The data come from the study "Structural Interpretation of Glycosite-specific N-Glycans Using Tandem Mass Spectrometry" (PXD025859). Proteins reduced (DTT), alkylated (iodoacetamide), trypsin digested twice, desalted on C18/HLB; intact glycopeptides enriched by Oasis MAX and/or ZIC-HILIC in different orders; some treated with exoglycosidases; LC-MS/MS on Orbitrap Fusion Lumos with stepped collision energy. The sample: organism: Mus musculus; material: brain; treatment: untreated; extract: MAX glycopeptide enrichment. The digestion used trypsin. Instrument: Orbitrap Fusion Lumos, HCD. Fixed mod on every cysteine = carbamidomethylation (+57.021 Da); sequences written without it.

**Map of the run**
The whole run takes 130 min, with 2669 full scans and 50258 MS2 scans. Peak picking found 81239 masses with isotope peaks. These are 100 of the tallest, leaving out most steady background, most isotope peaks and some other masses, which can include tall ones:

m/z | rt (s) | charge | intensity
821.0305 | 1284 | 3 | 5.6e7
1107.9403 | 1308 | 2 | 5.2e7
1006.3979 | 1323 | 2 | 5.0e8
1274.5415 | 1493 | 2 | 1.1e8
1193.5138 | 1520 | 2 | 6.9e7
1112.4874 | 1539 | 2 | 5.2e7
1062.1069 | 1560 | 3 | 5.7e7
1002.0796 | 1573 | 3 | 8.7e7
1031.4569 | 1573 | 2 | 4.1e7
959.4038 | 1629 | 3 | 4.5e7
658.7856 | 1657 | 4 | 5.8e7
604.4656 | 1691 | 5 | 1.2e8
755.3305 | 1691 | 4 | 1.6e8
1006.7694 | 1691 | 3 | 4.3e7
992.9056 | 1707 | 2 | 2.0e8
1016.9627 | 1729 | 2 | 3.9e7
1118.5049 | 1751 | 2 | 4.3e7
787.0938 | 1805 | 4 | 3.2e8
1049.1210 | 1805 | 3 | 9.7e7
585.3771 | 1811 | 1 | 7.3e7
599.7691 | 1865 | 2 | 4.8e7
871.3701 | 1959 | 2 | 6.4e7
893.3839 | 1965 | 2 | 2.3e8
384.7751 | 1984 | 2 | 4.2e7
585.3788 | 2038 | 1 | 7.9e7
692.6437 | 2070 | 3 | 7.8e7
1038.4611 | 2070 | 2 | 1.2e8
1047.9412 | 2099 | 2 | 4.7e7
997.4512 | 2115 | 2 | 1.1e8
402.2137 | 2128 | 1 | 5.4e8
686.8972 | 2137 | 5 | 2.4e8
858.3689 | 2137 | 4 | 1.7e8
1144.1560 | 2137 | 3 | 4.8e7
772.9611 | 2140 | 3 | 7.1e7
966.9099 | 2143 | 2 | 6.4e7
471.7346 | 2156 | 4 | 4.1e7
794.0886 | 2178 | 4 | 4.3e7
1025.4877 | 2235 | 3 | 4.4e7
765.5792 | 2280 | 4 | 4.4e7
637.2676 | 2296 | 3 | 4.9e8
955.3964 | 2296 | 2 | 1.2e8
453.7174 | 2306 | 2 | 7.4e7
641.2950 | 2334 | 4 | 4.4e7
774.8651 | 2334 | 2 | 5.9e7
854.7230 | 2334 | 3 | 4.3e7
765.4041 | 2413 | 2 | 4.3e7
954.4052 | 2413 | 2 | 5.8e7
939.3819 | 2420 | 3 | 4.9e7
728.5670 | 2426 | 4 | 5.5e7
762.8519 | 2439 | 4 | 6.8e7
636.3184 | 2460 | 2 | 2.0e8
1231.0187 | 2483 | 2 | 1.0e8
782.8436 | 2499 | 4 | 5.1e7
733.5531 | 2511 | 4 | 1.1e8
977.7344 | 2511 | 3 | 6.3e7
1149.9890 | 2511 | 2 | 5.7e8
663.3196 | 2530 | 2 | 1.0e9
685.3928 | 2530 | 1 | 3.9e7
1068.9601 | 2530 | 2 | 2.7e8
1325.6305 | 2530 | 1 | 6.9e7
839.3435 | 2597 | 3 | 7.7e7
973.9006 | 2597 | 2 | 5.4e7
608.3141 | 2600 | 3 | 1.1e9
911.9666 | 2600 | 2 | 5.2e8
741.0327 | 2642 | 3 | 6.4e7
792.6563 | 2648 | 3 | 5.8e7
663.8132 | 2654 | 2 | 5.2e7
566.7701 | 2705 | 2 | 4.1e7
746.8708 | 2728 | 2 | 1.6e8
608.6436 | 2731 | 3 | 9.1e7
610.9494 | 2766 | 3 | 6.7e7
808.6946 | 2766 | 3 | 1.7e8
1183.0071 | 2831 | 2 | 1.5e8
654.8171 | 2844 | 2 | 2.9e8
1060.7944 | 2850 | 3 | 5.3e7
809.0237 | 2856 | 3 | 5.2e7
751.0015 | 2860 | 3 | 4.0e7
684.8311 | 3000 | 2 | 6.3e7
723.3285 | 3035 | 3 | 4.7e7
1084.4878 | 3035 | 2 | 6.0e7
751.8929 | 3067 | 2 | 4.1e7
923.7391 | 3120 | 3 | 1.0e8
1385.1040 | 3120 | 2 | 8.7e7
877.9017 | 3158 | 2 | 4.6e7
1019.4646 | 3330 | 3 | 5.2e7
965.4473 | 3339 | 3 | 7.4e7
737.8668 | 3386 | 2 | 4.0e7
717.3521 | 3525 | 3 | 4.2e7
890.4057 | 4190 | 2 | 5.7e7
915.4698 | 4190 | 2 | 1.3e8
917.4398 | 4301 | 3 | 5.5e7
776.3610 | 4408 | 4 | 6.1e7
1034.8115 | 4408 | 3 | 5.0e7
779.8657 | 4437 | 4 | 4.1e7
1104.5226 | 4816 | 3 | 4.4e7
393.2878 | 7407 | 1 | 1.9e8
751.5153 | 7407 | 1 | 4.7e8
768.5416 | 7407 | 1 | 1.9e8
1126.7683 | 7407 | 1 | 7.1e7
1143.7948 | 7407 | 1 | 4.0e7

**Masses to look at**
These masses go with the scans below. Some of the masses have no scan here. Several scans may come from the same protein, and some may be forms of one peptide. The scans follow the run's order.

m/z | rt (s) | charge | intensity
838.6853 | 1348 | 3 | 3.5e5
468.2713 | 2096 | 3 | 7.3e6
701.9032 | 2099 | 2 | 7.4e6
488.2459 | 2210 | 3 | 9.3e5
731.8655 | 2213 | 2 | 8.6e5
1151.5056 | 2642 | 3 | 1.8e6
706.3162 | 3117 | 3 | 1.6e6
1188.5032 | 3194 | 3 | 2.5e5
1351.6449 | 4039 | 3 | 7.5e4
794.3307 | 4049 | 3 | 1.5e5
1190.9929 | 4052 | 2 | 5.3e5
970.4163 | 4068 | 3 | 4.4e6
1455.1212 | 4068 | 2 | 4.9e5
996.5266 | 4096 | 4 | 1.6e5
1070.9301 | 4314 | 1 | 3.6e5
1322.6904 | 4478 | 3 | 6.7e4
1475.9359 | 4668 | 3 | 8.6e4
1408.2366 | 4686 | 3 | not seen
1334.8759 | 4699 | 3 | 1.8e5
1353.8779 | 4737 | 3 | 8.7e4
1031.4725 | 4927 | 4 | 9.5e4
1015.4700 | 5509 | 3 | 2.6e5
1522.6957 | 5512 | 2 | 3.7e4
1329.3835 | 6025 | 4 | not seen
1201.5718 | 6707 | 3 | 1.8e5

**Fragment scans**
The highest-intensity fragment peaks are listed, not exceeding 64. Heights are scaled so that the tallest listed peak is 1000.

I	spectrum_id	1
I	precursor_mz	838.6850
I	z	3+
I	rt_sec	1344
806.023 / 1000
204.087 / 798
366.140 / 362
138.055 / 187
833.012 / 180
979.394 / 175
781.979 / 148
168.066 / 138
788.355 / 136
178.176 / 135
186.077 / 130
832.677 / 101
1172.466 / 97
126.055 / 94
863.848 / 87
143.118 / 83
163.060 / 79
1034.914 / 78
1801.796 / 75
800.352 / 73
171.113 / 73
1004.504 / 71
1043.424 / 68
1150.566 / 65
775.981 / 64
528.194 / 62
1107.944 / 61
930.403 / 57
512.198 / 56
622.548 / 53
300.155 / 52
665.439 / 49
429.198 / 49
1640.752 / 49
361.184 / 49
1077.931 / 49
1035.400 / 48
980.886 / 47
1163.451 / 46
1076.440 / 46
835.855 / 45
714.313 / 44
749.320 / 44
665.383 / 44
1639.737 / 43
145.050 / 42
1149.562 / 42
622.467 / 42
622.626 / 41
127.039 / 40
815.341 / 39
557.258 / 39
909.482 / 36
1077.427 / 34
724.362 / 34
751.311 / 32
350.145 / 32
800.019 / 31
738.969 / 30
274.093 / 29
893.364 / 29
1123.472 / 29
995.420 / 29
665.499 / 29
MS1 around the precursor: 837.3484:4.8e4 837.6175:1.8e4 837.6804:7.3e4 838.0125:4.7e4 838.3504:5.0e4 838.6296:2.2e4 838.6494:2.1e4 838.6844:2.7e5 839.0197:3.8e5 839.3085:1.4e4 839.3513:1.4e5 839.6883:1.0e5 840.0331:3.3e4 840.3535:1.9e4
Annotated peaks: 361.184 [y3], 788.355 [y8], 714.313 [y13++], 835.855 [y15++], 893.364 [y16++], 979.394 [y18++], 1043.424 [y19++], 1107.944 [y20++], 738.969 [y20+++], 1172.466 [y21++], 781.979 [y21+++], 171.113 [b2], 300.155 [b3], 429.198 [b4], 557.258 [b5], 863.848 [b15++], 1077.427 [b20++], 930.403 [y18-H3PO4++], 1034.914 [y19-NH3++], 1123.472 [y21-H3PO4++], 1163.451 [y21-H2O++], 143.118 [a2], 806.023 [precursor-H3PO4+++], 832.677 [precursor-H2O+++], 833.012 [precursor-NH3+++], 1077.931 [b20++ iso1]
Candidates:
#1 AVEEQGDDQDSEKS(ph)KPAGSDGER - fair, 65%
#2 AVEEQGDDQDS(ph)EKSKPAGSDGER - speculative, 25%
The site of the modification is ambiguous.
Protein: Heterogeneous nuclear ribonucleoprotein U-like protein 2 (Hnrnpul2, Q00PI9)

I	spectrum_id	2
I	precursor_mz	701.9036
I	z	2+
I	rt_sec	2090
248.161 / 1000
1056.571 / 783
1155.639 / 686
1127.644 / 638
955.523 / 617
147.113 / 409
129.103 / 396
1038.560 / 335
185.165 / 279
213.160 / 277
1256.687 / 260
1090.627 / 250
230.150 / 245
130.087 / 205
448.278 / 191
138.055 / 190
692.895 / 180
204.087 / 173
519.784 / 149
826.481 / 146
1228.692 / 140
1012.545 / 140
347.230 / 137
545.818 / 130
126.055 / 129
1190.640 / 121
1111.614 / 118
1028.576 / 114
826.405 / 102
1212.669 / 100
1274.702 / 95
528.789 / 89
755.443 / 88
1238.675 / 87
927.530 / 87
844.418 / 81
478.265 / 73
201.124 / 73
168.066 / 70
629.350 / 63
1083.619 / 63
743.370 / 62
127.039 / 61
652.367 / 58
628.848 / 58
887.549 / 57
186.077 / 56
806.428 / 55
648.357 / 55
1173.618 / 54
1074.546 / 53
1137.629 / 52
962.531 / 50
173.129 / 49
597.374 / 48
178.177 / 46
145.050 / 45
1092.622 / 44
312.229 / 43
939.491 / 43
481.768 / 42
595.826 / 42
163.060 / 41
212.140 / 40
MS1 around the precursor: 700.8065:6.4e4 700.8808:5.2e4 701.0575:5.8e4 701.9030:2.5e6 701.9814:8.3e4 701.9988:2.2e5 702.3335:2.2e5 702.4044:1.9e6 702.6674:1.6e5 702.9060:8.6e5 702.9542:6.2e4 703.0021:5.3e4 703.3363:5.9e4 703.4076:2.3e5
Annotated peaks: 147.113 [y1], 248.161 [y2], 347.230 [y3], 448.278 [y4], 648.357 [y6], 806.428 [y8], 962.531 [y9], 481.768 [y9++], 1190.640 [y11], 595.826 [y11++], 652.367 [y12++], 213.160 [b2], 312.229 [b3], 597.374 [b5], 755.443 [b7], 826.481 [b8], 955.523 [b9], 478.265 [b9++], 1056.571 [b10], 528.789 [b10++], 1155.639 [b11], 1256.687 [b12], 628.848 [b12++], 129.103 [y1-H2O], 130.087 [y1-NH3], 230.150 [y2-H2O], 1074.546 [y10-NH3], 1173.618 [y11-NH3], 1038.560 [b10-H2O], 519.784 [b10-H2O++], 1137.629 [b11-H2O], 1238.675 [b12-H2O], 185.165 [a2], 927.530 [a9], 1028.576 [a10], 1127.644 [a11], 1228.692 [a12], 692.895 [precursor-H2O++], 173.129 [int TV-CO], 201.124 [int TV], 629.350 [b12++ iso1]
Candidates:
#1 VLVERSAAETVTK - firm, 99%
Protein: 10 kDa heat shock protein, mitochondrial (Hspe1, Q64433)

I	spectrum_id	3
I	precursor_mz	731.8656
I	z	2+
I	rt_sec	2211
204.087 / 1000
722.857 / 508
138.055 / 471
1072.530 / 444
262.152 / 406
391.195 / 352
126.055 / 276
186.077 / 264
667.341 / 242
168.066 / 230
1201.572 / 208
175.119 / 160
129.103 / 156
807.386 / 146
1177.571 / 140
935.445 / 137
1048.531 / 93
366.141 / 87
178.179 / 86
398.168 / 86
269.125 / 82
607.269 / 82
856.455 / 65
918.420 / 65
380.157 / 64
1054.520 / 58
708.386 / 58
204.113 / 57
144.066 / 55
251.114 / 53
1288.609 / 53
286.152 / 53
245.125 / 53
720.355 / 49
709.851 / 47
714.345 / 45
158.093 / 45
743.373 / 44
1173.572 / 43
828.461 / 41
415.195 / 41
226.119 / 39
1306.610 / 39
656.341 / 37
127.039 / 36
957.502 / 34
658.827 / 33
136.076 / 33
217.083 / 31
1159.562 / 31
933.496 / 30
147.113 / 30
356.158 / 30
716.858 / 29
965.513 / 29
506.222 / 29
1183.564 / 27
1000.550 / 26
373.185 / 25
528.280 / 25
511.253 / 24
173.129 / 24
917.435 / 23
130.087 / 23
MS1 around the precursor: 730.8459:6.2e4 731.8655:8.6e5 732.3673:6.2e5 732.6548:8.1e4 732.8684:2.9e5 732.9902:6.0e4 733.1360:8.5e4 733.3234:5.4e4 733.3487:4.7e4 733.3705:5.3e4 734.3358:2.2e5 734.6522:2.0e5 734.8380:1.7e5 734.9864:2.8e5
Annotated peaks: 175.119 [y1], 262.152 [y2], 391.195 [y3], 506.222 [y4], 607.269 [y5], 720.355 [y6], 807.386 [y7], 935.445 [y8], 1048.531 [y9], 1177.571 [y10], 667.341 [y11++], 286.152 [b2], 415.195 [b3], 528.280 [b4], 656.341 [b5], 743.373 [b6], 856.455 [b7], 957.502 [b8], 1072.530 [b9], 1201.572 [b10], 1288.609 [b11], 158.093 [y1-NH3], 245.125 [y2-NH3], 373.185 [y3-H2O], 917.435 [y8-H2O], 918.420 [y8-NH3], 1159.562 [y10-H2O], 658.827 [y11-NH3++], 269.125 [b2-NH3], 398.168 [b3-NH3], 511.253 [b4-NH3], 1054.520 [b9-H2O], 1183.564 [b10-H2O], 828.461 [a7], 1173.572 [a10], 722.857 [precursor-H2O++], 217.083 [int TD]
Candidates:
#1 EREIQSITDESR - firm, 99%
Protein: Solute carrier family 12 member 5 (Slc12a5, Q91V14)

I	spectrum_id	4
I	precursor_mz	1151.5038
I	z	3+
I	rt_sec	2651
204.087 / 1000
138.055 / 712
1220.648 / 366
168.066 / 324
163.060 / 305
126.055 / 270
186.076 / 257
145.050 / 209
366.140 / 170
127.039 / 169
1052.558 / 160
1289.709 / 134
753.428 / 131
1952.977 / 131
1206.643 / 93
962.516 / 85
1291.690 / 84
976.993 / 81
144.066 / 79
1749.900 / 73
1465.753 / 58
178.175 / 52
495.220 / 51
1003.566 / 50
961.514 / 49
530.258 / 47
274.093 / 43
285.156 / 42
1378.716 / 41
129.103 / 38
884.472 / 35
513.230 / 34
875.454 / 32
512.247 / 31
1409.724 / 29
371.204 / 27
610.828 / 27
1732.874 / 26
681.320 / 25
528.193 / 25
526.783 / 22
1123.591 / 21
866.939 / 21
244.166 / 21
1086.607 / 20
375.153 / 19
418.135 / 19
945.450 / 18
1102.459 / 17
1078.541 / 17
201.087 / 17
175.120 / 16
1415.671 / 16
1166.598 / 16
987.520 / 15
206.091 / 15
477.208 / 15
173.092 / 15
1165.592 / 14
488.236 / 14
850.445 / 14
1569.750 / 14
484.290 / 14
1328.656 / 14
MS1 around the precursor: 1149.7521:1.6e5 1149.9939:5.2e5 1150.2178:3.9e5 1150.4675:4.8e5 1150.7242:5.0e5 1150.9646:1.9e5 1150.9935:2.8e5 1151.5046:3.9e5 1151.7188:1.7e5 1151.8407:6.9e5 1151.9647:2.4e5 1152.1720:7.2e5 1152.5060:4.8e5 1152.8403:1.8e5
Annotated peaks: 371.204 [y3], 484.290 [y4], 753.428 [y7], 884.472 [y8], 1052.558 [y10], 526.783 [y10++], 1123.591 [y11], 1220.648 [y12], 610.828 [y12++], 1291.690 [y13], 1378.716 [y14], 1465.753 [y15], 285.156 [b3], 530.258 [b6], 129.103 [y1-H2O], 512.247 [b6-H2O], 513.230 [b6-NH3], 681.320 [b8-NH3], 138.055 [ox HexNAc fragment], 144.066 [ox HexNAc fragment], 168.066 [ox HexNAc-2H2O], 186.076 [ox HexNAc-H2O], 204.087 [ox HexNAc], 366.140 [ox HexHexNAc], 528.193 [ox Hex2HexNAc], 875.454 [Y0++], 976.993 [Y1++], 1078.541 [Y2++], 1749.900 [Y0], 1952.977 [Y1], 173.092 [int TA]
Candidates:
#1 GNLSSAPAPAMPTALHSK, glycosylated (about 1703 Da of glycan, composition uncertain) - good, 90%
Protein: Neuronal pentraxin receptor (Nptxr, Q99J85)

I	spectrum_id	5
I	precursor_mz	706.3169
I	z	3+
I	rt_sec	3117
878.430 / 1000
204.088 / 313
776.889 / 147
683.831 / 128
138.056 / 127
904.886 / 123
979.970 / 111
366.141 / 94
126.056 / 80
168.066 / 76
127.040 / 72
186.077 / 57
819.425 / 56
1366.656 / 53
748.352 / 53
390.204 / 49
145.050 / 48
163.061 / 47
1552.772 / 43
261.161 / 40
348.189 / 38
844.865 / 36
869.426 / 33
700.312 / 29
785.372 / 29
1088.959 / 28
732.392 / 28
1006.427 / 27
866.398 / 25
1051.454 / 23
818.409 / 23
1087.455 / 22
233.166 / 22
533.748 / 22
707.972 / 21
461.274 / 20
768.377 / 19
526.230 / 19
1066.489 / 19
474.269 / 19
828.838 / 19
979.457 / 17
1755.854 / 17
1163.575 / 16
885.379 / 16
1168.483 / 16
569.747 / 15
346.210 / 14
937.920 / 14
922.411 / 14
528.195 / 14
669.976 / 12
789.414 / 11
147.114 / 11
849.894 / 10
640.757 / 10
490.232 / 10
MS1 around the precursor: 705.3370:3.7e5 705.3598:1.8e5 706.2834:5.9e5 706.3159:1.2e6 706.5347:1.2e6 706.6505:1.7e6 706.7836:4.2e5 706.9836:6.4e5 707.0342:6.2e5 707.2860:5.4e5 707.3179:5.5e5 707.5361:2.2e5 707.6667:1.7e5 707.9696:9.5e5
Annotated peaks: 147.114 [y1], 348.189 [y3], 461.274 [y4], 732.392 [y7], 819.425 [y8], 979.457 [y9], 490.232 [y9++], 1066.489 [y10], 533.748 [y10++], 700.312 [y13++], 922.411 [b9], 1051.454 [b10], 526.230 [b10++], 569.747 [b11++], 828.838 [b16++], 885.379 [b17++], 640.757 [b12-H2O++]
Candidates:
#1 SSTAHFSGFESCSN(deam)GVISNK - good, 85%
Protein: Ran-binding protein 9 (Ranbp9, P69566)

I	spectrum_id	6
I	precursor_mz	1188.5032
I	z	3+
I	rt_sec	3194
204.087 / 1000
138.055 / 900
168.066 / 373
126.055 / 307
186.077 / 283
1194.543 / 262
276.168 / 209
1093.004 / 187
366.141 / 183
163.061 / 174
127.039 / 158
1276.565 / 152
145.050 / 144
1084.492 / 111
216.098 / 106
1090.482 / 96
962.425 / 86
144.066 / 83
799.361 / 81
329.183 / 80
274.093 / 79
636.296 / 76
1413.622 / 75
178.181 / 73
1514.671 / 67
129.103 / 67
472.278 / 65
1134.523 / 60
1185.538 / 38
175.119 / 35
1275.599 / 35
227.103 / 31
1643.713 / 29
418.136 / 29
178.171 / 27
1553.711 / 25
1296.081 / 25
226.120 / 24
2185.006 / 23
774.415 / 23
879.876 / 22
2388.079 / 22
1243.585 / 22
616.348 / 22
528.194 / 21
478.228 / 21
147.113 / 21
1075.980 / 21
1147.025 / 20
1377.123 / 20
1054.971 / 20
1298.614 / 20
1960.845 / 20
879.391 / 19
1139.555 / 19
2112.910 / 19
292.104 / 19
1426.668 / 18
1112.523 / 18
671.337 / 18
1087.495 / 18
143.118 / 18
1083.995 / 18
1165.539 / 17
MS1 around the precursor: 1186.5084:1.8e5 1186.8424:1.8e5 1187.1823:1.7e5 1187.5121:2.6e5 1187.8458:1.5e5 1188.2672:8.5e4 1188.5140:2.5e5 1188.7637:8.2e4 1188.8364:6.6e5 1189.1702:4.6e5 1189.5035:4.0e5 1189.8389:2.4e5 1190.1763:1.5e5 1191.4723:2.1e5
Annotated peaks: 175.119 [y1], 276.168 [y2], 478.228 [y4], 636.296 [y6], 799.361 [y7], 962.425 [y8], 1090.482 [y9], 1276.565 [y10], 1413.622 [y11], 1514.671 [y12], 1643.713 [y13], 216.098 [b2], 329.183 [b3], 671.337 [b6], 138.055 [ox HexNAc fragment], 144.066 [ox HexNAc fragment], 168.066 [ox HexNAc-2H2O], 186.077 [ox HexNAc-H2O], 204.087 [ox HexNAc], 366.141 [ox HexHexNAc], 528.194 [ox Hex2HexNAc], 1093.004 [Y0++], 1194.543 [Y1++], 1296.081 [Y2++], 1377.123 [Y3++], 2185.006 [Y0], 2388.079 [Y1]
Candidates:
#1 SQLVNETHWQYYGTSDTR carrying about 1379 Da of N-glycan of unsettled composition - good, 90%
Protein: Sushi domain-containing protein 2 (Susd2, Q9DBX3)

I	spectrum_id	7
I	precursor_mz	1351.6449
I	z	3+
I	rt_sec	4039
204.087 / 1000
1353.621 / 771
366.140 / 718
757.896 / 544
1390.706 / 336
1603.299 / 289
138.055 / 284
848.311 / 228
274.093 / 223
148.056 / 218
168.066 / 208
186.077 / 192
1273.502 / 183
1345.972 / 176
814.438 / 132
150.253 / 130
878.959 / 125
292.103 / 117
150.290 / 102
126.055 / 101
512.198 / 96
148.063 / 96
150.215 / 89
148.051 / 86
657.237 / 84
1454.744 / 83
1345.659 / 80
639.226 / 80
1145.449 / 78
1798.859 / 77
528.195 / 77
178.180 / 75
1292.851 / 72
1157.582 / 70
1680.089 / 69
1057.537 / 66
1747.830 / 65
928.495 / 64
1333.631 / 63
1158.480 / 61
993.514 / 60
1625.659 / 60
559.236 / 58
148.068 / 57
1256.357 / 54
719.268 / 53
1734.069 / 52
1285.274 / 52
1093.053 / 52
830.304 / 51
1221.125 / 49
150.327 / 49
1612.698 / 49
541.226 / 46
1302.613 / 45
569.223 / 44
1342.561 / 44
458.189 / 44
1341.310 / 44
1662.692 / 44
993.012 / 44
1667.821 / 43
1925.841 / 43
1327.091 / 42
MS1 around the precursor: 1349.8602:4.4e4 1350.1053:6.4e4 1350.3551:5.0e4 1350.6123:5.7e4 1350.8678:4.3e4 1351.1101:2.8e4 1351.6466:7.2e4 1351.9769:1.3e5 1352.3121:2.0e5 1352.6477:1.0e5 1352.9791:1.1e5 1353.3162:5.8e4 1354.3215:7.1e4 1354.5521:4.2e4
Annotated peaks: 757.896 [y14++], 814.438 [y15++], 878.959 [y16++], 928.495 [y17++], 993.012 [y18++], 1057.537 [y19++], 1093.053 [y20++], 1221.125 [y23++], 1390.706 [y26++], 1454.744 [y27++], 1603.299 [y30++], 1667.821 [y31++], 1747.830 [y32++], 458.189 [b4], 559.236 [b5], 719.268 [b6], 848.311 [b7], 1145.449 [b10], 1273.502 [b11], 541.226 [b5-H2O], 830.304 [b7-H2O], 1345.972 [precursor-NH3+++], 993.514 [y18++ iso1]
Candidates:
#1 EAQETCEPEAQPLEQGAAEEVELPGTEERPVLSSQSK - good, 90%
Protein: Rho GTPase-activating protein 32 (Arhgap32, Q811P8)

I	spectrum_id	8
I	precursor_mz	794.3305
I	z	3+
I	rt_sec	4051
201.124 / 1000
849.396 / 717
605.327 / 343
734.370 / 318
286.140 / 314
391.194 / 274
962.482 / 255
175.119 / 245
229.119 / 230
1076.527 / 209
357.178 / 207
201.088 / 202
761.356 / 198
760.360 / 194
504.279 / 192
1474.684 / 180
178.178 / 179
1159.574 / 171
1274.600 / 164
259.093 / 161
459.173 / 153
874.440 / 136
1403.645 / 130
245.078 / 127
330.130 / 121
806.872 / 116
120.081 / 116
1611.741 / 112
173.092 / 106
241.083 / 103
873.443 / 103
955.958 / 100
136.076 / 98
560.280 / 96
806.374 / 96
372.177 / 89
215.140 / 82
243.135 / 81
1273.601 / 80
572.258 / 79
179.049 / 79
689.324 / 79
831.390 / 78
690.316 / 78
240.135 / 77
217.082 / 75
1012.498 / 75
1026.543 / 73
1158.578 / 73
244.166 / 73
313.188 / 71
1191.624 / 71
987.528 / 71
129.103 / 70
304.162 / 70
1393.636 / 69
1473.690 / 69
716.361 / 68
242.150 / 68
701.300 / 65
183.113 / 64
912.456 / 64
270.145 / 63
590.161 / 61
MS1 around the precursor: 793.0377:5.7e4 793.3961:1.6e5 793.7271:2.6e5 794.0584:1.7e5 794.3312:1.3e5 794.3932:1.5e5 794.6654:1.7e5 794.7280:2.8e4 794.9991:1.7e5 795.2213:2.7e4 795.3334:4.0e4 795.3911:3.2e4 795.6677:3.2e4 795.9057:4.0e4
Annotated peaks: 175.119 [y1], 304.162 [y2], 391.194 [y3], 504.279 [y4], 605.327 [y5], 734.370 [y6], 849.396 [y7], 962.482 [y8], 201.088 [b2], 330.130 [b3], 459.173 [b4], 572.258 [b5], 701.300 [b6], 716.361 [y6-H2O], 831.390 [y7-H2O], 173.092 [a2], 372.177 [int EEL]
Candidates:
#1 AEEELEEDDDDELDETLSER - firm, 99%
Protein: Mitochondrial import receptor subunit TOM22 homolog (Tomm22, Q9CPQ3)

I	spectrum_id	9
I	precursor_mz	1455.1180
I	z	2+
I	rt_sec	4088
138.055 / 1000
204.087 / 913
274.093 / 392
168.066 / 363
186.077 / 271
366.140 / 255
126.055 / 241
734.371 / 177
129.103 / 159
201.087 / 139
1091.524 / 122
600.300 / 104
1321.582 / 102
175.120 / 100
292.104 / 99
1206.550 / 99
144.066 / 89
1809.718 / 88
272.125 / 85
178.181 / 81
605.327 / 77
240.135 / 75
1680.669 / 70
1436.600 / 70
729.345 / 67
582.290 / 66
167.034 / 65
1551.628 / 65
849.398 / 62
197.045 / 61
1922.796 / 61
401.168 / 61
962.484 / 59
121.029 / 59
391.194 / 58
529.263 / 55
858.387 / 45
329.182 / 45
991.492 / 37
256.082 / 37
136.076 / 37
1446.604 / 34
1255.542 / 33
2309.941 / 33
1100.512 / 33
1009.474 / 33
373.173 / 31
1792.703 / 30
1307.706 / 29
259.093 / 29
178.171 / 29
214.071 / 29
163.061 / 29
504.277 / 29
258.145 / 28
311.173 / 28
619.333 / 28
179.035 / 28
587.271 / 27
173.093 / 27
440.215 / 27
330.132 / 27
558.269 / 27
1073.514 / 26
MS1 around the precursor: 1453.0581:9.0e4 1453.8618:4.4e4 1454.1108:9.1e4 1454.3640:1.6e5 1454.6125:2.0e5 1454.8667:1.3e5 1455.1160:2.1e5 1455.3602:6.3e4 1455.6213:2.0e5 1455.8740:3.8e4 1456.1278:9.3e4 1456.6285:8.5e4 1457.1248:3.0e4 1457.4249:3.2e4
Relative to scan 8, the neutral mass is about 528.25 Da heavier. Shared peaks include that scan's b2, y1, y3, y4, y5, y6, y7 and y8. Moved by the same mass: scan 8's b3 to 858.387 (b8 here), b5 to 1100.512 (b10 here).
Annotated peaks: 175.120 [y1], 391.194 [y3], 504.277 [y4], 605.327 [y5], 734.371 [y6], 849.398 [y7], 962.484 [y8], 1091.524 [y9], 1206.550 [y10], 1321.582 [y11], 1436.600 [y12], 1551.628 [y13], 1680.669 [y14], 1809.718 [y15], 1922.796 [y16], 2309.941 [y19], 201.087 [b2], 272.125 [b3], 401.168 [b4], 529.263 [b5], 600.300 [b6], 729.345 [b7], 858.387 [b8], 1100.512 [b10], 1073.514 [y9-H2O], 1792.703 [y15-NH3], 582.290 [b6-H2O], 173.093 [a2], 373.173 [a4], 1446.604 [precursor-NH3++], 311.173 [int AEK-H2O], 329.182 [int AEK], 330.132 [int EAE]
Candidates:
#1 AEAEKAEEELEEDDDDELDETLSER - firm, 99%
Protein: Mitochondrial import receptor subunit TOM22 homolog (Tomm22, Q9CPQ3)

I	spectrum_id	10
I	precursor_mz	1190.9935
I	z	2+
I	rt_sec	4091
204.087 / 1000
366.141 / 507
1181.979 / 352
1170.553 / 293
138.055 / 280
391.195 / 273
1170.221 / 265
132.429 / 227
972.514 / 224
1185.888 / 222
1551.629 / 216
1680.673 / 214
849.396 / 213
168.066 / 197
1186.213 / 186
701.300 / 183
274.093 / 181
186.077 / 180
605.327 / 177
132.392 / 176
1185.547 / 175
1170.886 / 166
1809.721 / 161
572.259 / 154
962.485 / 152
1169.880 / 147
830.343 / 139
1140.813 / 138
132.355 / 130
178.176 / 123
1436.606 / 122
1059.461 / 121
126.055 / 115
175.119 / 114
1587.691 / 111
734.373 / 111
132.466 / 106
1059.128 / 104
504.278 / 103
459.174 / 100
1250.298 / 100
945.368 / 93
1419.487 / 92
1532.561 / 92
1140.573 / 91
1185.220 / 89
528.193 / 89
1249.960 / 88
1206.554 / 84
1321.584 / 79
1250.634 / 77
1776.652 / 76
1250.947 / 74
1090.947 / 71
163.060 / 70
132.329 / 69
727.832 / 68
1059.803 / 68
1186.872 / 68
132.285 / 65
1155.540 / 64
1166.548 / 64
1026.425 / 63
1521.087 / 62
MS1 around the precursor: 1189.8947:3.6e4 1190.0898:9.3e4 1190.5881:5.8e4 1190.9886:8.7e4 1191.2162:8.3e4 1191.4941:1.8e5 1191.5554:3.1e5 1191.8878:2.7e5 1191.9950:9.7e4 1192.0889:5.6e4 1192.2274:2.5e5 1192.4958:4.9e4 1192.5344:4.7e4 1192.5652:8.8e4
The same neutral mass as scan 8, in a different charge state. Recurring here: scan 8's b6, y1, y3, y4, y5, y6, y7 and y8.
Annotated peaks: 175.119 [y1], 391.195 [y3], 504.278 [y4], 605.327 [y5], 734.373 [y6], 849.396 [y7], 962.485 [y8], 1206.554 [y10], 1321.584 [y11], 1436.606 [y12], 1551.629 [y13], 1680.673 [y14], 1809.721 [y15], 1026.425 [y17++], 1090.947 [y18++], 459.174 [b4], 572.259 [b5], 701.300 [b6], 830.343 [b7], 945.368 [b8], 1419.487 [b12], 1776.652 [b15], 1181.979 [precursor-H2O++]
Candidates:
#1 AEEELEEDDDDELDETLSER - firm, 99%
Protein: Mitochondrial import receptor subunit TOM22 homolog (Tomm22, Q9CPQ3)

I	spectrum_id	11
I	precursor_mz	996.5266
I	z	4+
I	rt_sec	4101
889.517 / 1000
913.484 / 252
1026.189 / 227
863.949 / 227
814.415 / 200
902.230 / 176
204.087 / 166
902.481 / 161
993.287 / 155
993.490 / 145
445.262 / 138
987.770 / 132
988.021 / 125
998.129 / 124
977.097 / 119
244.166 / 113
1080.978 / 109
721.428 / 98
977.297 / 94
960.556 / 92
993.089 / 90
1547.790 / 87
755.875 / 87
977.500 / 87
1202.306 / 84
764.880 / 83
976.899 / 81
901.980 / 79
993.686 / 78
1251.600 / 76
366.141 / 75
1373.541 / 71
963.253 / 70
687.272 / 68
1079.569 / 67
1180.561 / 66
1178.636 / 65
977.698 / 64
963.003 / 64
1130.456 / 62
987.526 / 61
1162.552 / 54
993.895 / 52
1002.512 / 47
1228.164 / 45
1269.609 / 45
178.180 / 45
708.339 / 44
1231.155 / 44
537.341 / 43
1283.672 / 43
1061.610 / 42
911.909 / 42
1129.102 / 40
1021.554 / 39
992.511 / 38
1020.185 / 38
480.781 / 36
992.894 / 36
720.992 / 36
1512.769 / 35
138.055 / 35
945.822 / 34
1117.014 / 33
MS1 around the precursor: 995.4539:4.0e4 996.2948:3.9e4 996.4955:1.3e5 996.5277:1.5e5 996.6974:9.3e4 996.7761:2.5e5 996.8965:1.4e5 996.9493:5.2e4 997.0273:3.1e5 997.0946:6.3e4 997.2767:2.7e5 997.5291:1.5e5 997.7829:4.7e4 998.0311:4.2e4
Annotated peaks: 244.166 [y2], 537.341 [y5], 721.428 [y7], 889.517 [y9], 445.262 [y9++], 960.556 [y10], 480.781 [y10++], 1061.610 [y11], 1079.569 [y22++], 1129.102 [y23++], 1178.636 [y24++], 1228.164 [y25++], 814.415 [b7], 708.339 [b12++], 764.880 [b13++], 863.949 [b15++], 913.484 [b16++], 1231.155 [b22++], 945.822 [b26+++], 1547.790 [b29++], 755.875 [b13-H2O++]
Candidates:
#1 QDQSVQKEEELTLVVVPRPEGVGTESSTAPAPSPPVPK - good, 90%
Protein: Capping protein inhibiting regulator of actin like (Cracdl, E9Q3M9)

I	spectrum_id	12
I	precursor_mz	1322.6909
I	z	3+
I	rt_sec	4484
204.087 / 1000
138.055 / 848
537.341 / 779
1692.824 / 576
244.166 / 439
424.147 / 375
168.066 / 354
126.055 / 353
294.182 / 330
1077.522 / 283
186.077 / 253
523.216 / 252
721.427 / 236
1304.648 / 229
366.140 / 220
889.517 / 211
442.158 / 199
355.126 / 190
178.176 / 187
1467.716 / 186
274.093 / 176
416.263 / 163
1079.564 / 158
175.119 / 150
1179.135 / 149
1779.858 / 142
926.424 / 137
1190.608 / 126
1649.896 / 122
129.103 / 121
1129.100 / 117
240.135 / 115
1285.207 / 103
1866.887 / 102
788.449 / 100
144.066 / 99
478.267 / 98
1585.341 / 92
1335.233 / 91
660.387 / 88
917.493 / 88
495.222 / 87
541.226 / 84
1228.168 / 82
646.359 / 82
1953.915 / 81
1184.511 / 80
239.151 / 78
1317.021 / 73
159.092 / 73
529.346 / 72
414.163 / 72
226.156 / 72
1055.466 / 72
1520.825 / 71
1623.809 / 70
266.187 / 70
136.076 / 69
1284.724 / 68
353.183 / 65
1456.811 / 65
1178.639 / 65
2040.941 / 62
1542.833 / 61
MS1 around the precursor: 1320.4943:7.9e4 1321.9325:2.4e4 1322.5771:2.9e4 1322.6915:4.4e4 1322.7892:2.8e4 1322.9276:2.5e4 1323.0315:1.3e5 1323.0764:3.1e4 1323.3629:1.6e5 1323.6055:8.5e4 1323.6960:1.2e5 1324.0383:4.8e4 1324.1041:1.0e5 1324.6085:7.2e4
Against scan 11, the neutral mass is about 17.03 Da lighter. The peaks in common include scan 11's y2, y5, y7, y9, y22++, y23++, y24++ and y25++.
Annotated peaks: 244.166 [y2], 537.341 [y5], 721.427 [y7], 889.517 [y9], 1079.564 [y22++], 1129.100 [y23++], 1178.639 [y24++], 1228.168 [y25++], 1335.233 [y27++], 1520.825 [y30++], 1585.341 [y31++], 355.126 [b3], 442.158 [b4], 541.226 [b5], 926.424 [b8], 1055.466 [b9], 1184.511 [b10], 129.103 [y1-H2O], 226.156 [y2-H2O], 424.147 [b4-H2O], 523.216 [b5-H2O], 1692.824 [b15-NH3], 414.163 [a4], 1317.021 [precursor-NH3+++], 240.135 [int APA], 294.182 [int PPV], 353.183 [int PAPS], 478.267 [int PSPPV], 1179.135 [y24++ iso1]
Candidates:
#1 (pyro)-QDQSVQKEEELTLVVVPRPEGVGTESSTAPAPSPPVPK - good, 90%
Protein: Capping protein inhibiting regulator of actin like (Cracdl, E9Q3M9)

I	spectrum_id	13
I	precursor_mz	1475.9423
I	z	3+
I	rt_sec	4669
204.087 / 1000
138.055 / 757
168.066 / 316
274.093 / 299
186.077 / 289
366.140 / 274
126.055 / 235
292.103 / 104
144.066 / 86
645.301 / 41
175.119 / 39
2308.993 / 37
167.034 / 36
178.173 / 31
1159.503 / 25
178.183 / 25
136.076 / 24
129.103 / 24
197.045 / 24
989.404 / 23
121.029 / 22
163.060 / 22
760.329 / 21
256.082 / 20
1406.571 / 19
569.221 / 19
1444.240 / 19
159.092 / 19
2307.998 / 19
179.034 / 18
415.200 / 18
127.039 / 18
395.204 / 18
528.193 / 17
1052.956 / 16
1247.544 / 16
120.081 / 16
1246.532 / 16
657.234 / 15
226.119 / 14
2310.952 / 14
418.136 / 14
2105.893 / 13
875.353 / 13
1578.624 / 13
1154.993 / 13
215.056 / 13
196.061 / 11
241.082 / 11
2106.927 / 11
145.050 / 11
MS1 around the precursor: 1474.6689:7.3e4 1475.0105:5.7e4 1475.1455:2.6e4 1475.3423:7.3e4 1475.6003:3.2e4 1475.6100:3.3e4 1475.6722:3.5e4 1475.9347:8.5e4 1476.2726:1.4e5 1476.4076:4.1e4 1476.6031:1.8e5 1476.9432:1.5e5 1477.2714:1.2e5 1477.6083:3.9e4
Annotated peaks: 175.119 [y1], 395.204 [y3], 645.301 [y5], 760.329 [y6], 875.353 [y7], 989.404 [y8], 1159.503 [y10], 1246.532 [y11], 1406.571 [y12], 415.200 [b3], 138.055 [ox HexNAc fragment], 144.066 [ox HexNAc fragment], 168.066 [ox HexNAc-2H2O], 186.077 [ox HexNAc-H2O], 204.087 [ox HexNAc], 366.140 [ox HexHexNAc], 528.193 [ox Hex2HexNAc], 1052.956 [Y0++], 2307.998 [Y1], 136.076 [imm Y], 159.092 [imm W], 1247.544 [y11 iso1], 2308.993 [Y1 iso1]
Candidates:
#1 LDWLGNCSGLNDDSYGYR plus an N-glycan near 2321 Da; its composition is open - good, 90%
Protein: Sodium/potassium-transporting ATPase subunit beta-1 (Atp1b1, P14094)

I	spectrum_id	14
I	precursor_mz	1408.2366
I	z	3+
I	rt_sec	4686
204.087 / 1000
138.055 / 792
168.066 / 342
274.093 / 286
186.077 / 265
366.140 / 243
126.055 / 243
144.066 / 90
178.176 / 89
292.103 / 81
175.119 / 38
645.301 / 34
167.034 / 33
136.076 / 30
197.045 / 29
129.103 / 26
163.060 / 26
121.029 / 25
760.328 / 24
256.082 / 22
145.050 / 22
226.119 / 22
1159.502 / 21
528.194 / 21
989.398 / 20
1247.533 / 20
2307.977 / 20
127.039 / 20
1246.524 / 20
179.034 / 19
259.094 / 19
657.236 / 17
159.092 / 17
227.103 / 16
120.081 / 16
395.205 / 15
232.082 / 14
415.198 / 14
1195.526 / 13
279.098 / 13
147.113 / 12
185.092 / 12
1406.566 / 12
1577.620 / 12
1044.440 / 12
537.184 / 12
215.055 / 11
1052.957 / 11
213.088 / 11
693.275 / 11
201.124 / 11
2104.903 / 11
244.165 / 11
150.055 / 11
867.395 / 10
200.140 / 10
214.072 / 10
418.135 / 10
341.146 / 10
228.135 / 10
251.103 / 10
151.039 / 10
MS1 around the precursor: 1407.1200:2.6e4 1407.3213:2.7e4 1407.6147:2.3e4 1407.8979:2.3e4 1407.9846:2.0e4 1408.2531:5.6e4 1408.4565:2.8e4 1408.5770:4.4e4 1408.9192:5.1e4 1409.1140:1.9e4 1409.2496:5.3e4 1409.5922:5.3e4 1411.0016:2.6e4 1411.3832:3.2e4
Annotated peaks: 175.119 [y1], 395.205 [y3], 645.301 [y5], 760.328 [y6], 989.398 [y8], 1159.502 [y10], 1246.524 [y11], 1406.566 [y12], 1577.620 [y14], 415.198 [b3], 201.124 [a2], 138.055 [ox HexNAc fragment], 144.066 [ox HexNAc fragment], 168.066 [ox HexNAc-2H2O], 186.077 [ox HexNAc-H2O], 204.087 [ox HexNAc], 366.140 [ox HexHexNAc], 528.194 [ox Hex2HexNAc], 1052.957 [Y0++], 2104.903 [Y0], 2307.977 [Y1], 200.140 [int LN-CO], 228.135 [int LN], 251.103 [int SY], 136.076 [imm Y], 159.092 [imm W], 1247.533 [y11 iso1]
Candidates:
#1 LDWLGNCSGLNDDSYGYR carrying about 2118 Da of N-glycan of unsettled composition - good, 90%
Protein: Sodium/potassium-transporting ATPase subunit beta-1 (Atp1b1, P14094)

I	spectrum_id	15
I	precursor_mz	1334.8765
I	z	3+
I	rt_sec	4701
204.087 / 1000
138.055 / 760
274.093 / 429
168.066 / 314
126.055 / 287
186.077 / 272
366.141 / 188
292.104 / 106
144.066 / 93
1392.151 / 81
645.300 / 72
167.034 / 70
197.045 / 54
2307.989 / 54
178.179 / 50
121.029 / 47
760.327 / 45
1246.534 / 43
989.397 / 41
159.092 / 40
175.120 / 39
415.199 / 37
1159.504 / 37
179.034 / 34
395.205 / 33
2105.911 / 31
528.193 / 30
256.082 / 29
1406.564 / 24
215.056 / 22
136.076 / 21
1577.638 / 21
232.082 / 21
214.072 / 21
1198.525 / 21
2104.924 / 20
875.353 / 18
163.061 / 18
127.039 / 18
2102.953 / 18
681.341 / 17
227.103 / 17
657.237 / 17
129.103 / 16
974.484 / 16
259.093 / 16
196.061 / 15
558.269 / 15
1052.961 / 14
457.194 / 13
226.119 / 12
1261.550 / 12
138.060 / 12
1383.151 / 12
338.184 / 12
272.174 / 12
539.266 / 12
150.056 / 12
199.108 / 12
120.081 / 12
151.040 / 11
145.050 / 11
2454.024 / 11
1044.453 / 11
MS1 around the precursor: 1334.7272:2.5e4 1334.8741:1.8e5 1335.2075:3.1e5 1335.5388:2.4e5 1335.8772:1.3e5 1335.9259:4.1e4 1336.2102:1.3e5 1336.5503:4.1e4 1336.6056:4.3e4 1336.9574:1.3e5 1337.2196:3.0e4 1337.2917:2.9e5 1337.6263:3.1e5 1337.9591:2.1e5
Annotated peaks: 175.120 [y1], 338.184 [y2], 395.205 [y3], 558.269 [y4], 645.300 [y5], 760.327 [y6], 875.353 [y7], 989.397 [y8], 1159.504 [y10], 1246.534 [y11], 1406.564 [y12], 1577.638 [y14], 415.199 [b3], 681.341 [b6-H2O], 138.055 [ox HexNAc fragment], 144.066 [ox HexNAc fragment], 168.066 [ox HexNAc-2H2O], 186.077 [ox HexNAc-H2O], 204.087 [ox HexNAc], 274.093 [ox NeuAc-H2O], 292.104 [ox NeuAc], 366.141 [ox HexHexNAc], 528.193 [ox Hex2HexNAc], 657.237 [ox HexHexNAcNeuAc], 1052.961 [Y0++], 2104.924 [Y0], 2307.989 [Y1], 2454.024 [Y1+Fuc], 136.076 [imm Y], 159.092 [imm W], 2105.911 [Y0 iso1]
Candidates:
#1 LDWLGNCSGLNDDSYGYR plus an N-glycan near 1898 Da; its composition is open - good, 90%
Protein: Sodium/potassium-transporting ATPase subunit beta-1 (Atp1b1, P14094)

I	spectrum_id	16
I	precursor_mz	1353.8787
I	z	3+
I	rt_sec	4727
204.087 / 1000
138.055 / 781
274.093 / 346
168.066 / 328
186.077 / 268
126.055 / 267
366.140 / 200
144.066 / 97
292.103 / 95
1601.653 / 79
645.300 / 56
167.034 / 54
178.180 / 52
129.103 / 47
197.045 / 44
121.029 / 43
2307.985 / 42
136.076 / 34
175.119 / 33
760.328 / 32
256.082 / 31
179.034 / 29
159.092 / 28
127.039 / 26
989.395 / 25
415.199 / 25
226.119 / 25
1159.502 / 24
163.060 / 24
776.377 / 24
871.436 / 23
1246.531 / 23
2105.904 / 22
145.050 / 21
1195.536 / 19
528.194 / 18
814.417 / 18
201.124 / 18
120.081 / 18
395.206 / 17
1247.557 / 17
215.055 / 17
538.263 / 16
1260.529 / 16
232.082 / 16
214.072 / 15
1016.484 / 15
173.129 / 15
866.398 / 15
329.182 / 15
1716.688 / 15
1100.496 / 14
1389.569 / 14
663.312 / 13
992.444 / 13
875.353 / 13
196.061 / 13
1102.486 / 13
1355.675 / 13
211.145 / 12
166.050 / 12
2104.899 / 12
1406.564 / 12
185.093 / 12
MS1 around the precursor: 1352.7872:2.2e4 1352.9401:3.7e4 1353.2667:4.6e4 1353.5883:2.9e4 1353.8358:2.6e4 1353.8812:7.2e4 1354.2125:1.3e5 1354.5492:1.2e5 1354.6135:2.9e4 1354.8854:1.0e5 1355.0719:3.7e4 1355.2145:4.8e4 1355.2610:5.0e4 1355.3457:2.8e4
Annotated peaks: 175.119 [y1], 395.206 [y3], 645.300 [y5], 760.328 [y6], 875.353 [y7], 989.395 [y8], 1102.486 [y9], 1159.502 [y10], 1246.531 [y11], 1406.564 [y12], 415.199 [b3], 201.124 [a2], 138.055 [ox HexNAc fragment], 144.066 [ox HexNAc fragment], 168.066 [ox HexNAc-2H2O], 186.077 [ox HexNAc-H2O], 204.087 [ox HexNAc], 274.093 [ox NeuAc-H2O], 292.103 [ox NeuAc], 366.140 [ox HexHexNAc], 528.194 [ox Hex2HexNAc], 2104.899 [Y0], 2307.985 [Y1], 136.076 [imm Y], 159.092 [imm W], 2105.904 [Y0 iso1]
Candidates:
#1 LDWLGN(HexNAc5Hex4NeuAc1)CSGLNDDSYGYR - good, 90%
Protein: Sodium/potassium-transporting ATPase subunit beta-1 (Atp1b1, P14094)

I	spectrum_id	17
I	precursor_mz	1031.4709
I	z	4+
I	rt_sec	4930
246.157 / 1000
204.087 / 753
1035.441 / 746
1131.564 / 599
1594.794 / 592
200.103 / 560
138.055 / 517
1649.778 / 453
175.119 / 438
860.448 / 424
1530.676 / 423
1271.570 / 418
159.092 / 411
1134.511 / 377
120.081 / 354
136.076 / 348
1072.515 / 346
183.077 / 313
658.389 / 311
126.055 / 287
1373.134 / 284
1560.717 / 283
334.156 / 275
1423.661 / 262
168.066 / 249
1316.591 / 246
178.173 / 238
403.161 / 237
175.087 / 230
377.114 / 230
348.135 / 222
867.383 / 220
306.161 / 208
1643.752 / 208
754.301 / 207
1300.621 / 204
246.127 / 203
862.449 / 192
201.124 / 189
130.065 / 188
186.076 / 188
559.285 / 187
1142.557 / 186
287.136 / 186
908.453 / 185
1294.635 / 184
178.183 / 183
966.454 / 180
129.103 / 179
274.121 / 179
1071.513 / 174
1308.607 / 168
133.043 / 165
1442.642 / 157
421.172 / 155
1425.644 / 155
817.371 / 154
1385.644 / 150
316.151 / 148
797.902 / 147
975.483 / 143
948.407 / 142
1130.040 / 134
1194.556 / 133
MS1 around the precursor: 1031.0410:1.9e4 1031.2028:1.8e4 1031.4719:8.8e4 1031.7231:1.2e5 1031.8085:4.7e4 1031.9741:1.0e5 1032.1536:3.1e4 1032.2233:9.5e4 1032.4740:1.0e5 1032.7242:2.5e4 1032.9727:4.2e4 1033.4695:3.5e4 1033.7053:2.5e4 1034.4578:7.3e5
Annotated peaks: 175.119 [y1], 246.157 [y2], 559.285 [y5], 817.371 [y7], 948.407 [y8], 1035.441 [y9], 1134.511 [y10], 1271.570 [y11], 1594.794 [y14], 797.902 [y14++], 1072.515 [y18++], 1130.040 [y19++], 1194.556 [y20++], 1316.591 [y22++], 1373.134 [y23++], 1423.661 [y24++], 200.103 [b2], 287.136 [b3], 183.077 [b2-NH3], 201.124 [int LS], 246.127 [int CL-CO], 274.121 [int CL], 316.151 [int LSD], 377.114 [int SEC], 133.043 [imm C(cam)], 136.076 [imm Y], 159.092 [imm W]
Candidates:
#1 AQSECLSDLSWTLDEEDYEEKPLLHVSMEETPDAR - firm, 99%
Protein: Capping protein inhibiting regulator of actin like (Cracdl, E9Q3M9)

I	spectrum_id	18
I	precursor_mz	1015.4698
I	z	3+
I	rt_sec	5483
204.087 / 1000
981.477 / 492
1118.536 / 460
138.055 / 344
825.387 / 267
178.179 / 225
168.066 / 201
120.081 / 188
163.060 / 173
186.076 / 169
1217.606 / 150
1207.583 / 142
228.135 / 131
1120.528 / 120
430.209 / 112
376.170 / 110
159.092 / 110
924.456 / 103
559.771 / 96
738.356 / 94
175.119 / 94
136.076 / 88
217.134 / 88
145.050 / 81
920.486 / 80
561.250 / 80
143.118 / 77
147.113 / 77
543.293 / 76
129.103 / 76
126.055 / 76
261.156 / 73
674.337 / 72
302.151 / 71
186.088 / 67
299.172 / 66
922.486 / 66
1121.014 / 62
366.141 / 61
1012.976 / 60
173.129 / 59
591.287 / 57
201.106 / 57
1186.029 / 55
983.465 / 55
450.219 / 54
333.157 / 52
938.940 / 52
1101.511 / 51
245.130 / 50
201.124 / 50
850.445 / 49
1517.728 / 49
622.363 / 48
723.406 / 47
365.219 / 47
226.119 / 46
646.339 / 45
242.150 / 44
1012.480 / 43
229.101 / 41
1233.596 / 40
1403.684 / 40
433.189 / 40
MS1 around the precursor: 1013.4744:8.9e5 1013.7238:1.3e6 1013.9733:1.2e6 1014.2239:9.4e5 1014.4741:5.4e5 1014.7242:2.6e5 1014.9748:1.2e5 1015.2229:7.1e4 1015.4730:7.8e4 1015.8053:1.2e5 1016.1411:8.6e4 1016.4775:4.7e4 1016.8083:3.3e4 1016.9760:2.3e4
Annotated peaks: 175.119 [y1], 591.287 [y6], 738.356 [y7], 825.387 [y8], 924.456 [y9], 981.477 [y10], 1118.536 [y11], 559.771 [y11++], 1217.606 [y12], 1403.684 [y13], 1517.728 [y15], 938.940 [y20++], 1012.480 [y21++], 1186.029 [y24++], 229.101 [b2], 376.170 [b3], 433.189 [b4], 561.250 [b5], 674.337 [b6], 1101.511 [y11-NH3], 201.106 [a2], 646.339 [a6], 299.172 [int GQL], 302.151 [int PFG], 333.157 [int FGQ], 430.209 [int PFGQ], 543.293 [int PFGQL], 120.081 [imm F], 159.092 [imm W], 1012.976 [y21++ iso1]
Candidates:
#1 MPFGQLMSEFGGSGTGGWVHGVSFSASGNR - firm, 99%
Protein: Actin-related protein 2/3 complex subunit 1A (Arpc1a, Q9R0Q6)

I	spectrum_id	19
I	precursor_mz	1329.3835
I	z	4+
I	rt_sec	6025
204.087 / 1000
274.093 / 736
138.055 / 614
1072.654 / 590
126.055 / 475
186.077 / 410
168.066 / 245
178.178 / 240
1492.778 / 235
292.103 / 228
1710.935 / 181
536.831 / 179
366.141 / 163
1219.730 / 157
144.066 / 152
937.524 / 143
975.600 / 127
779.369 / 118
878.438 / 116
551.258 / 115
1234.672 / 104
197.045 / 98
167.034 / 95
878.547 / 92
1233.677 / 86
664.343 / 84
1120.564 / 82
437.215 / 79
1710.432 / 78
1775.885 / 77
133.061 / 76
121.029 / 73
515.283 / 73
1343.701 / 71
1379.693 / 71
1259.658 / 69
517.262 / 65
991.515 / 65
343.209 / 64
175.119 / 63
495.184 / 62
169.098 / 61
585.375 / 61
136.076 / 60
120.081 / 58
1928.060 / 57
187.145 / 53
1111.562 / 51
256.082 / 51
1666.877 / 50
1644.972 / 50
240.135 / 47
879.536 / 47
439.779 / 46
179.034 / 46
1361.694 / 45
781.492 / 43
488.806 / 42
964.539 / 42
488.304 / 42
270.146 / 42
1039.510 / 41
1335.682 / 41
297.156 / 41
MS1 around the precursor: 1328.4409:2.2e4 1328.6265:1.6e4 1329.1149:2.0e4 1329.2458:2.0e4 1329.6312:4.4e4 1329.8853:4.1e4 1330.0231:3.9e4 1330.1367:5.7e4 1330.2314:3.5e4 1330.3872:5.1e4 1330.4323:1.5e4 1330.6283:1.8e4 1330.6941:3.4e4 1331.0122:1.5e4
Annotated peaks: nothing assigned
Candidates: unidentified

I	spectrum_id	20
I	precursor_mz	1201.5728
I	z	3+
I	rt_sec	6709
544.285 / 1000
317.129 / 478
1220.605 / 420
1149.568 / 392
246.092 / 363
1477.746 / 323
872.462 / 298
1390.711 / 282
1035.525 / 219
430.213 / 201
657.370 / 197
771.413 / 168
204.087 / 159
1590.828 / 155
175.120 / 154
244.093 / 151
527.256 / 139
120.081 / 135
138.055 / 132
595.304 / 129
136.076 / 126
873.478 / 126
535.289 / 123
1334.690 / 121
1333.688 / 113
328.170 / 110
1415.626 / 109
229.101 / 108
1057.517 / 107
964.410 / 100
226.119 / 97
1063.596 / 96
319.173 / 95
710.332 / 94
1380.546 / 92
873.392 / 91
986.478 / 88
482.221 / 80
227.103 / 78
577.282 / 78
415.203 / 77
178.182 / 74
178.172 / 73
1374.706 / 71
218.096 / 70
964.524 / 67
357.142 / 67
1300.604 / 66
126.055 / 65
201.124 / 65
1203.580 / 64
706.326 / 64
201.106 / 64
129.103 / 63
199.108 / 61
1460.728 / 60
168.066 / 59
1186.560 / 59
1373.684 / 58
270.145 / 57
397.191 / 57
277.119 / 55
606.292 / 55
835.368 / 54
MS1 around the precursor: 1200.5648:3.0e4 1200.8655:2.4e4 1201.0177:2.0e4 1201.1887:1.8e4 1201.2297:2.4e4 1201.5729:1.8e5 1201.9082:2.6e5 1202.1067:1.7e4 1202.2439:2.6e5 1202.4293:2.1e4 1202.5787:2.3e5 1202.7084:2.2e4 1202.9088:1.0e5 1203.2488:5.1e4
Annotated peaks: 175.120 [y1], 319.173 [y3], 544.285 [y5], 657.370 [y6], 771.413 [y7], 872.462 [y8], 1035.525 [y9], 1149.568 [y10], 1220.605 [y11], 1333.688 [y12], 1390.711 [y13], 1477.746 [y14], 1590.828 [y15], 246.092 [b2], 317.129 [b3], 430.213 [b4], 577.282 [b5], 706.326 [b6], 835.368 [b7], 964.410 [b8], 527.256 [y5-NH3], 1203.580 [y11-NH3], 1373.684 [y13-NH3], 1460.728 [y14-NH3], 1380.546 [b12-H2O], 218.096 [a2], 201.106 [int PM-CO], 201.124 [int SL], 226.119 [int PQ], 229.101 [int PM], 277.119 [int FE], 328.170 [int PMV], 415.203 [int SPMV], 120.081 [imm F], 136.076 [imm Y], 1334.690 [y12 iso1]
Candidates:
#1 NMALFEEEMDTSPMVSSLLSGLANYTNLPQGSR - firm, 99%
Protein: Solute carrier family 12 member 5 (Slc12a5, Q91V14)

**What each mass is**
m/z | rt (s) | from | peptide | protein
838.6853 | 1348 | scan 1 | AVEEQGDDQDSEKS(ph)KPAGSDGER (site uncertain) | Hnrnpul2
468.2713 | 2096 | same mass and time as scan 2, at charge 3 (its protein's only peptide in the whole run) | VLVERSAAETVTK | Hspe1 (rests on one peptide)
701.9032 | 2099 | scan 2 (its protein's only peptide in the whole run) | VLVERSAAETVTK | Hspe1 (rests on one peptide)
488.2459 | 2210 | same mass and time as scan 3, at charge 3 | EREIQSITDESR | Slc12a5
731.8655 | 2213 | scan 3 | EREIQSITDESR | Slc12a5
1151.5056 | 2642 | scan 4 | GNLSSAPAPAMPTALHSK with an N-glycan of about 1703 Da, composition not settled | Nptxr
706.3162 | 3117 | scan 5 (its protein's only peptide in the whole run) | SSTAHFSGFESCSN(deam)GVISNK | Ranbp9 (rests on one peptide)
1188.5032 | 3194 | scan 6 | SQLVNETHWQYYGTSDTR with an N-glycan of about 1379 Da, composition not settled | Susd2
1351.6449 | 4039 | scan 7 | EAQETCEPEAQPLEQGAAEEVELPGTEERPVLSSQSK | Arhgap32
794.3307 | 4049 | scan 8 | AEEELEEDDDDELDETLSER | Tomm22
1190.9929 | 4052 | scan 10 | AEEELEEDDDDELDETLSER | Tomm22
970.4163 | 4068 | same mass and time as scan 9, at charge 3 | AEAEKAEEELEEDDDDELDETLSER | Tomm22
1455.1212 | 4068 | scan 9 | AEAEKAEEELEEDDDDELDETLSER | Tomm22
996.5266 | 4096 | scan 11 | QDQSVQKEEELTLVVVPRPEGVGTESSTAPAPSPPVPK | Cracdl
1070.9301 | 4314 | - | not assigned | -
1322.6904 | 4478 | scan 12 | (pyro)-QDQSVQKEEELTLVVVPRPEGVGTESSTAPAPSPPVPK | Cracdl
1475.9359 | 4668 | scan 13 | LDWLGNCSGLNDDSYGYR with an N-glycan of about 2321 Da, composition not settled | Atp1b1
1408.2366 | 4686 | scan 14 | LDWLGNCSGLNDDSYGYR plus an N-glycan near 2118 Da; its composition is open | Atp1b1
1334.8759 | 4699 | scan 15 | LDWLGNCSGLNDDSYGYR with an N-glycan of about 1898 Da, composition not settled | Atp1b1
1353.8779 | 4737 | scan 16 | LDWLGN(HexNAc5Hex4NeuAc1)CSGLNDDSYGYR | Atp1b1
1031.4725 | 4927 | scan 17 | AQSECLSDLSWTLDEEDYEEKPLLHVSMEETPDAR | Cracdl
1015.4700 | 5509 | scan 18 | MPFGQLMSEFGGSGTGGWVHGVSFSASGNR | Arpc1a
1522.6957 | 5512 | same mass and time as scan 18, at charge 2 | MPFGQLMSEFGGSGTGGWVHGVSFSASGNR | Arpc1a
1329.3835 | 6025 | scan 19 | not assigned | -
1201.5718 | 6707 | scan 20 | NMALFEEEMDTSPMVSSLLSGLANYTNLPQGSR | Slc12a5

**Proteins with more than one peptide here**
- Scans 3 and 20: 2 peptides of Solute carrier family 12 member 5 (Slc12a5, Q91V14). These scans cover residues 67-99 and 950-961 of its 1138 residues.
- Scans 8, 9 and 10: 2 peptides of Mitochondrial import receptor subunit TOM22 homolog (Tomm22, Q9CPQ3). These scans cover residues 23-47 of its 142 residues.
- Scans 11, 12 and 17: 2 peptides of Capping protein inhibiting regulator of actin like (Cracdl, E9Q3M9). These scans cover residues 251-285 and 680-717 of its 1175 residues.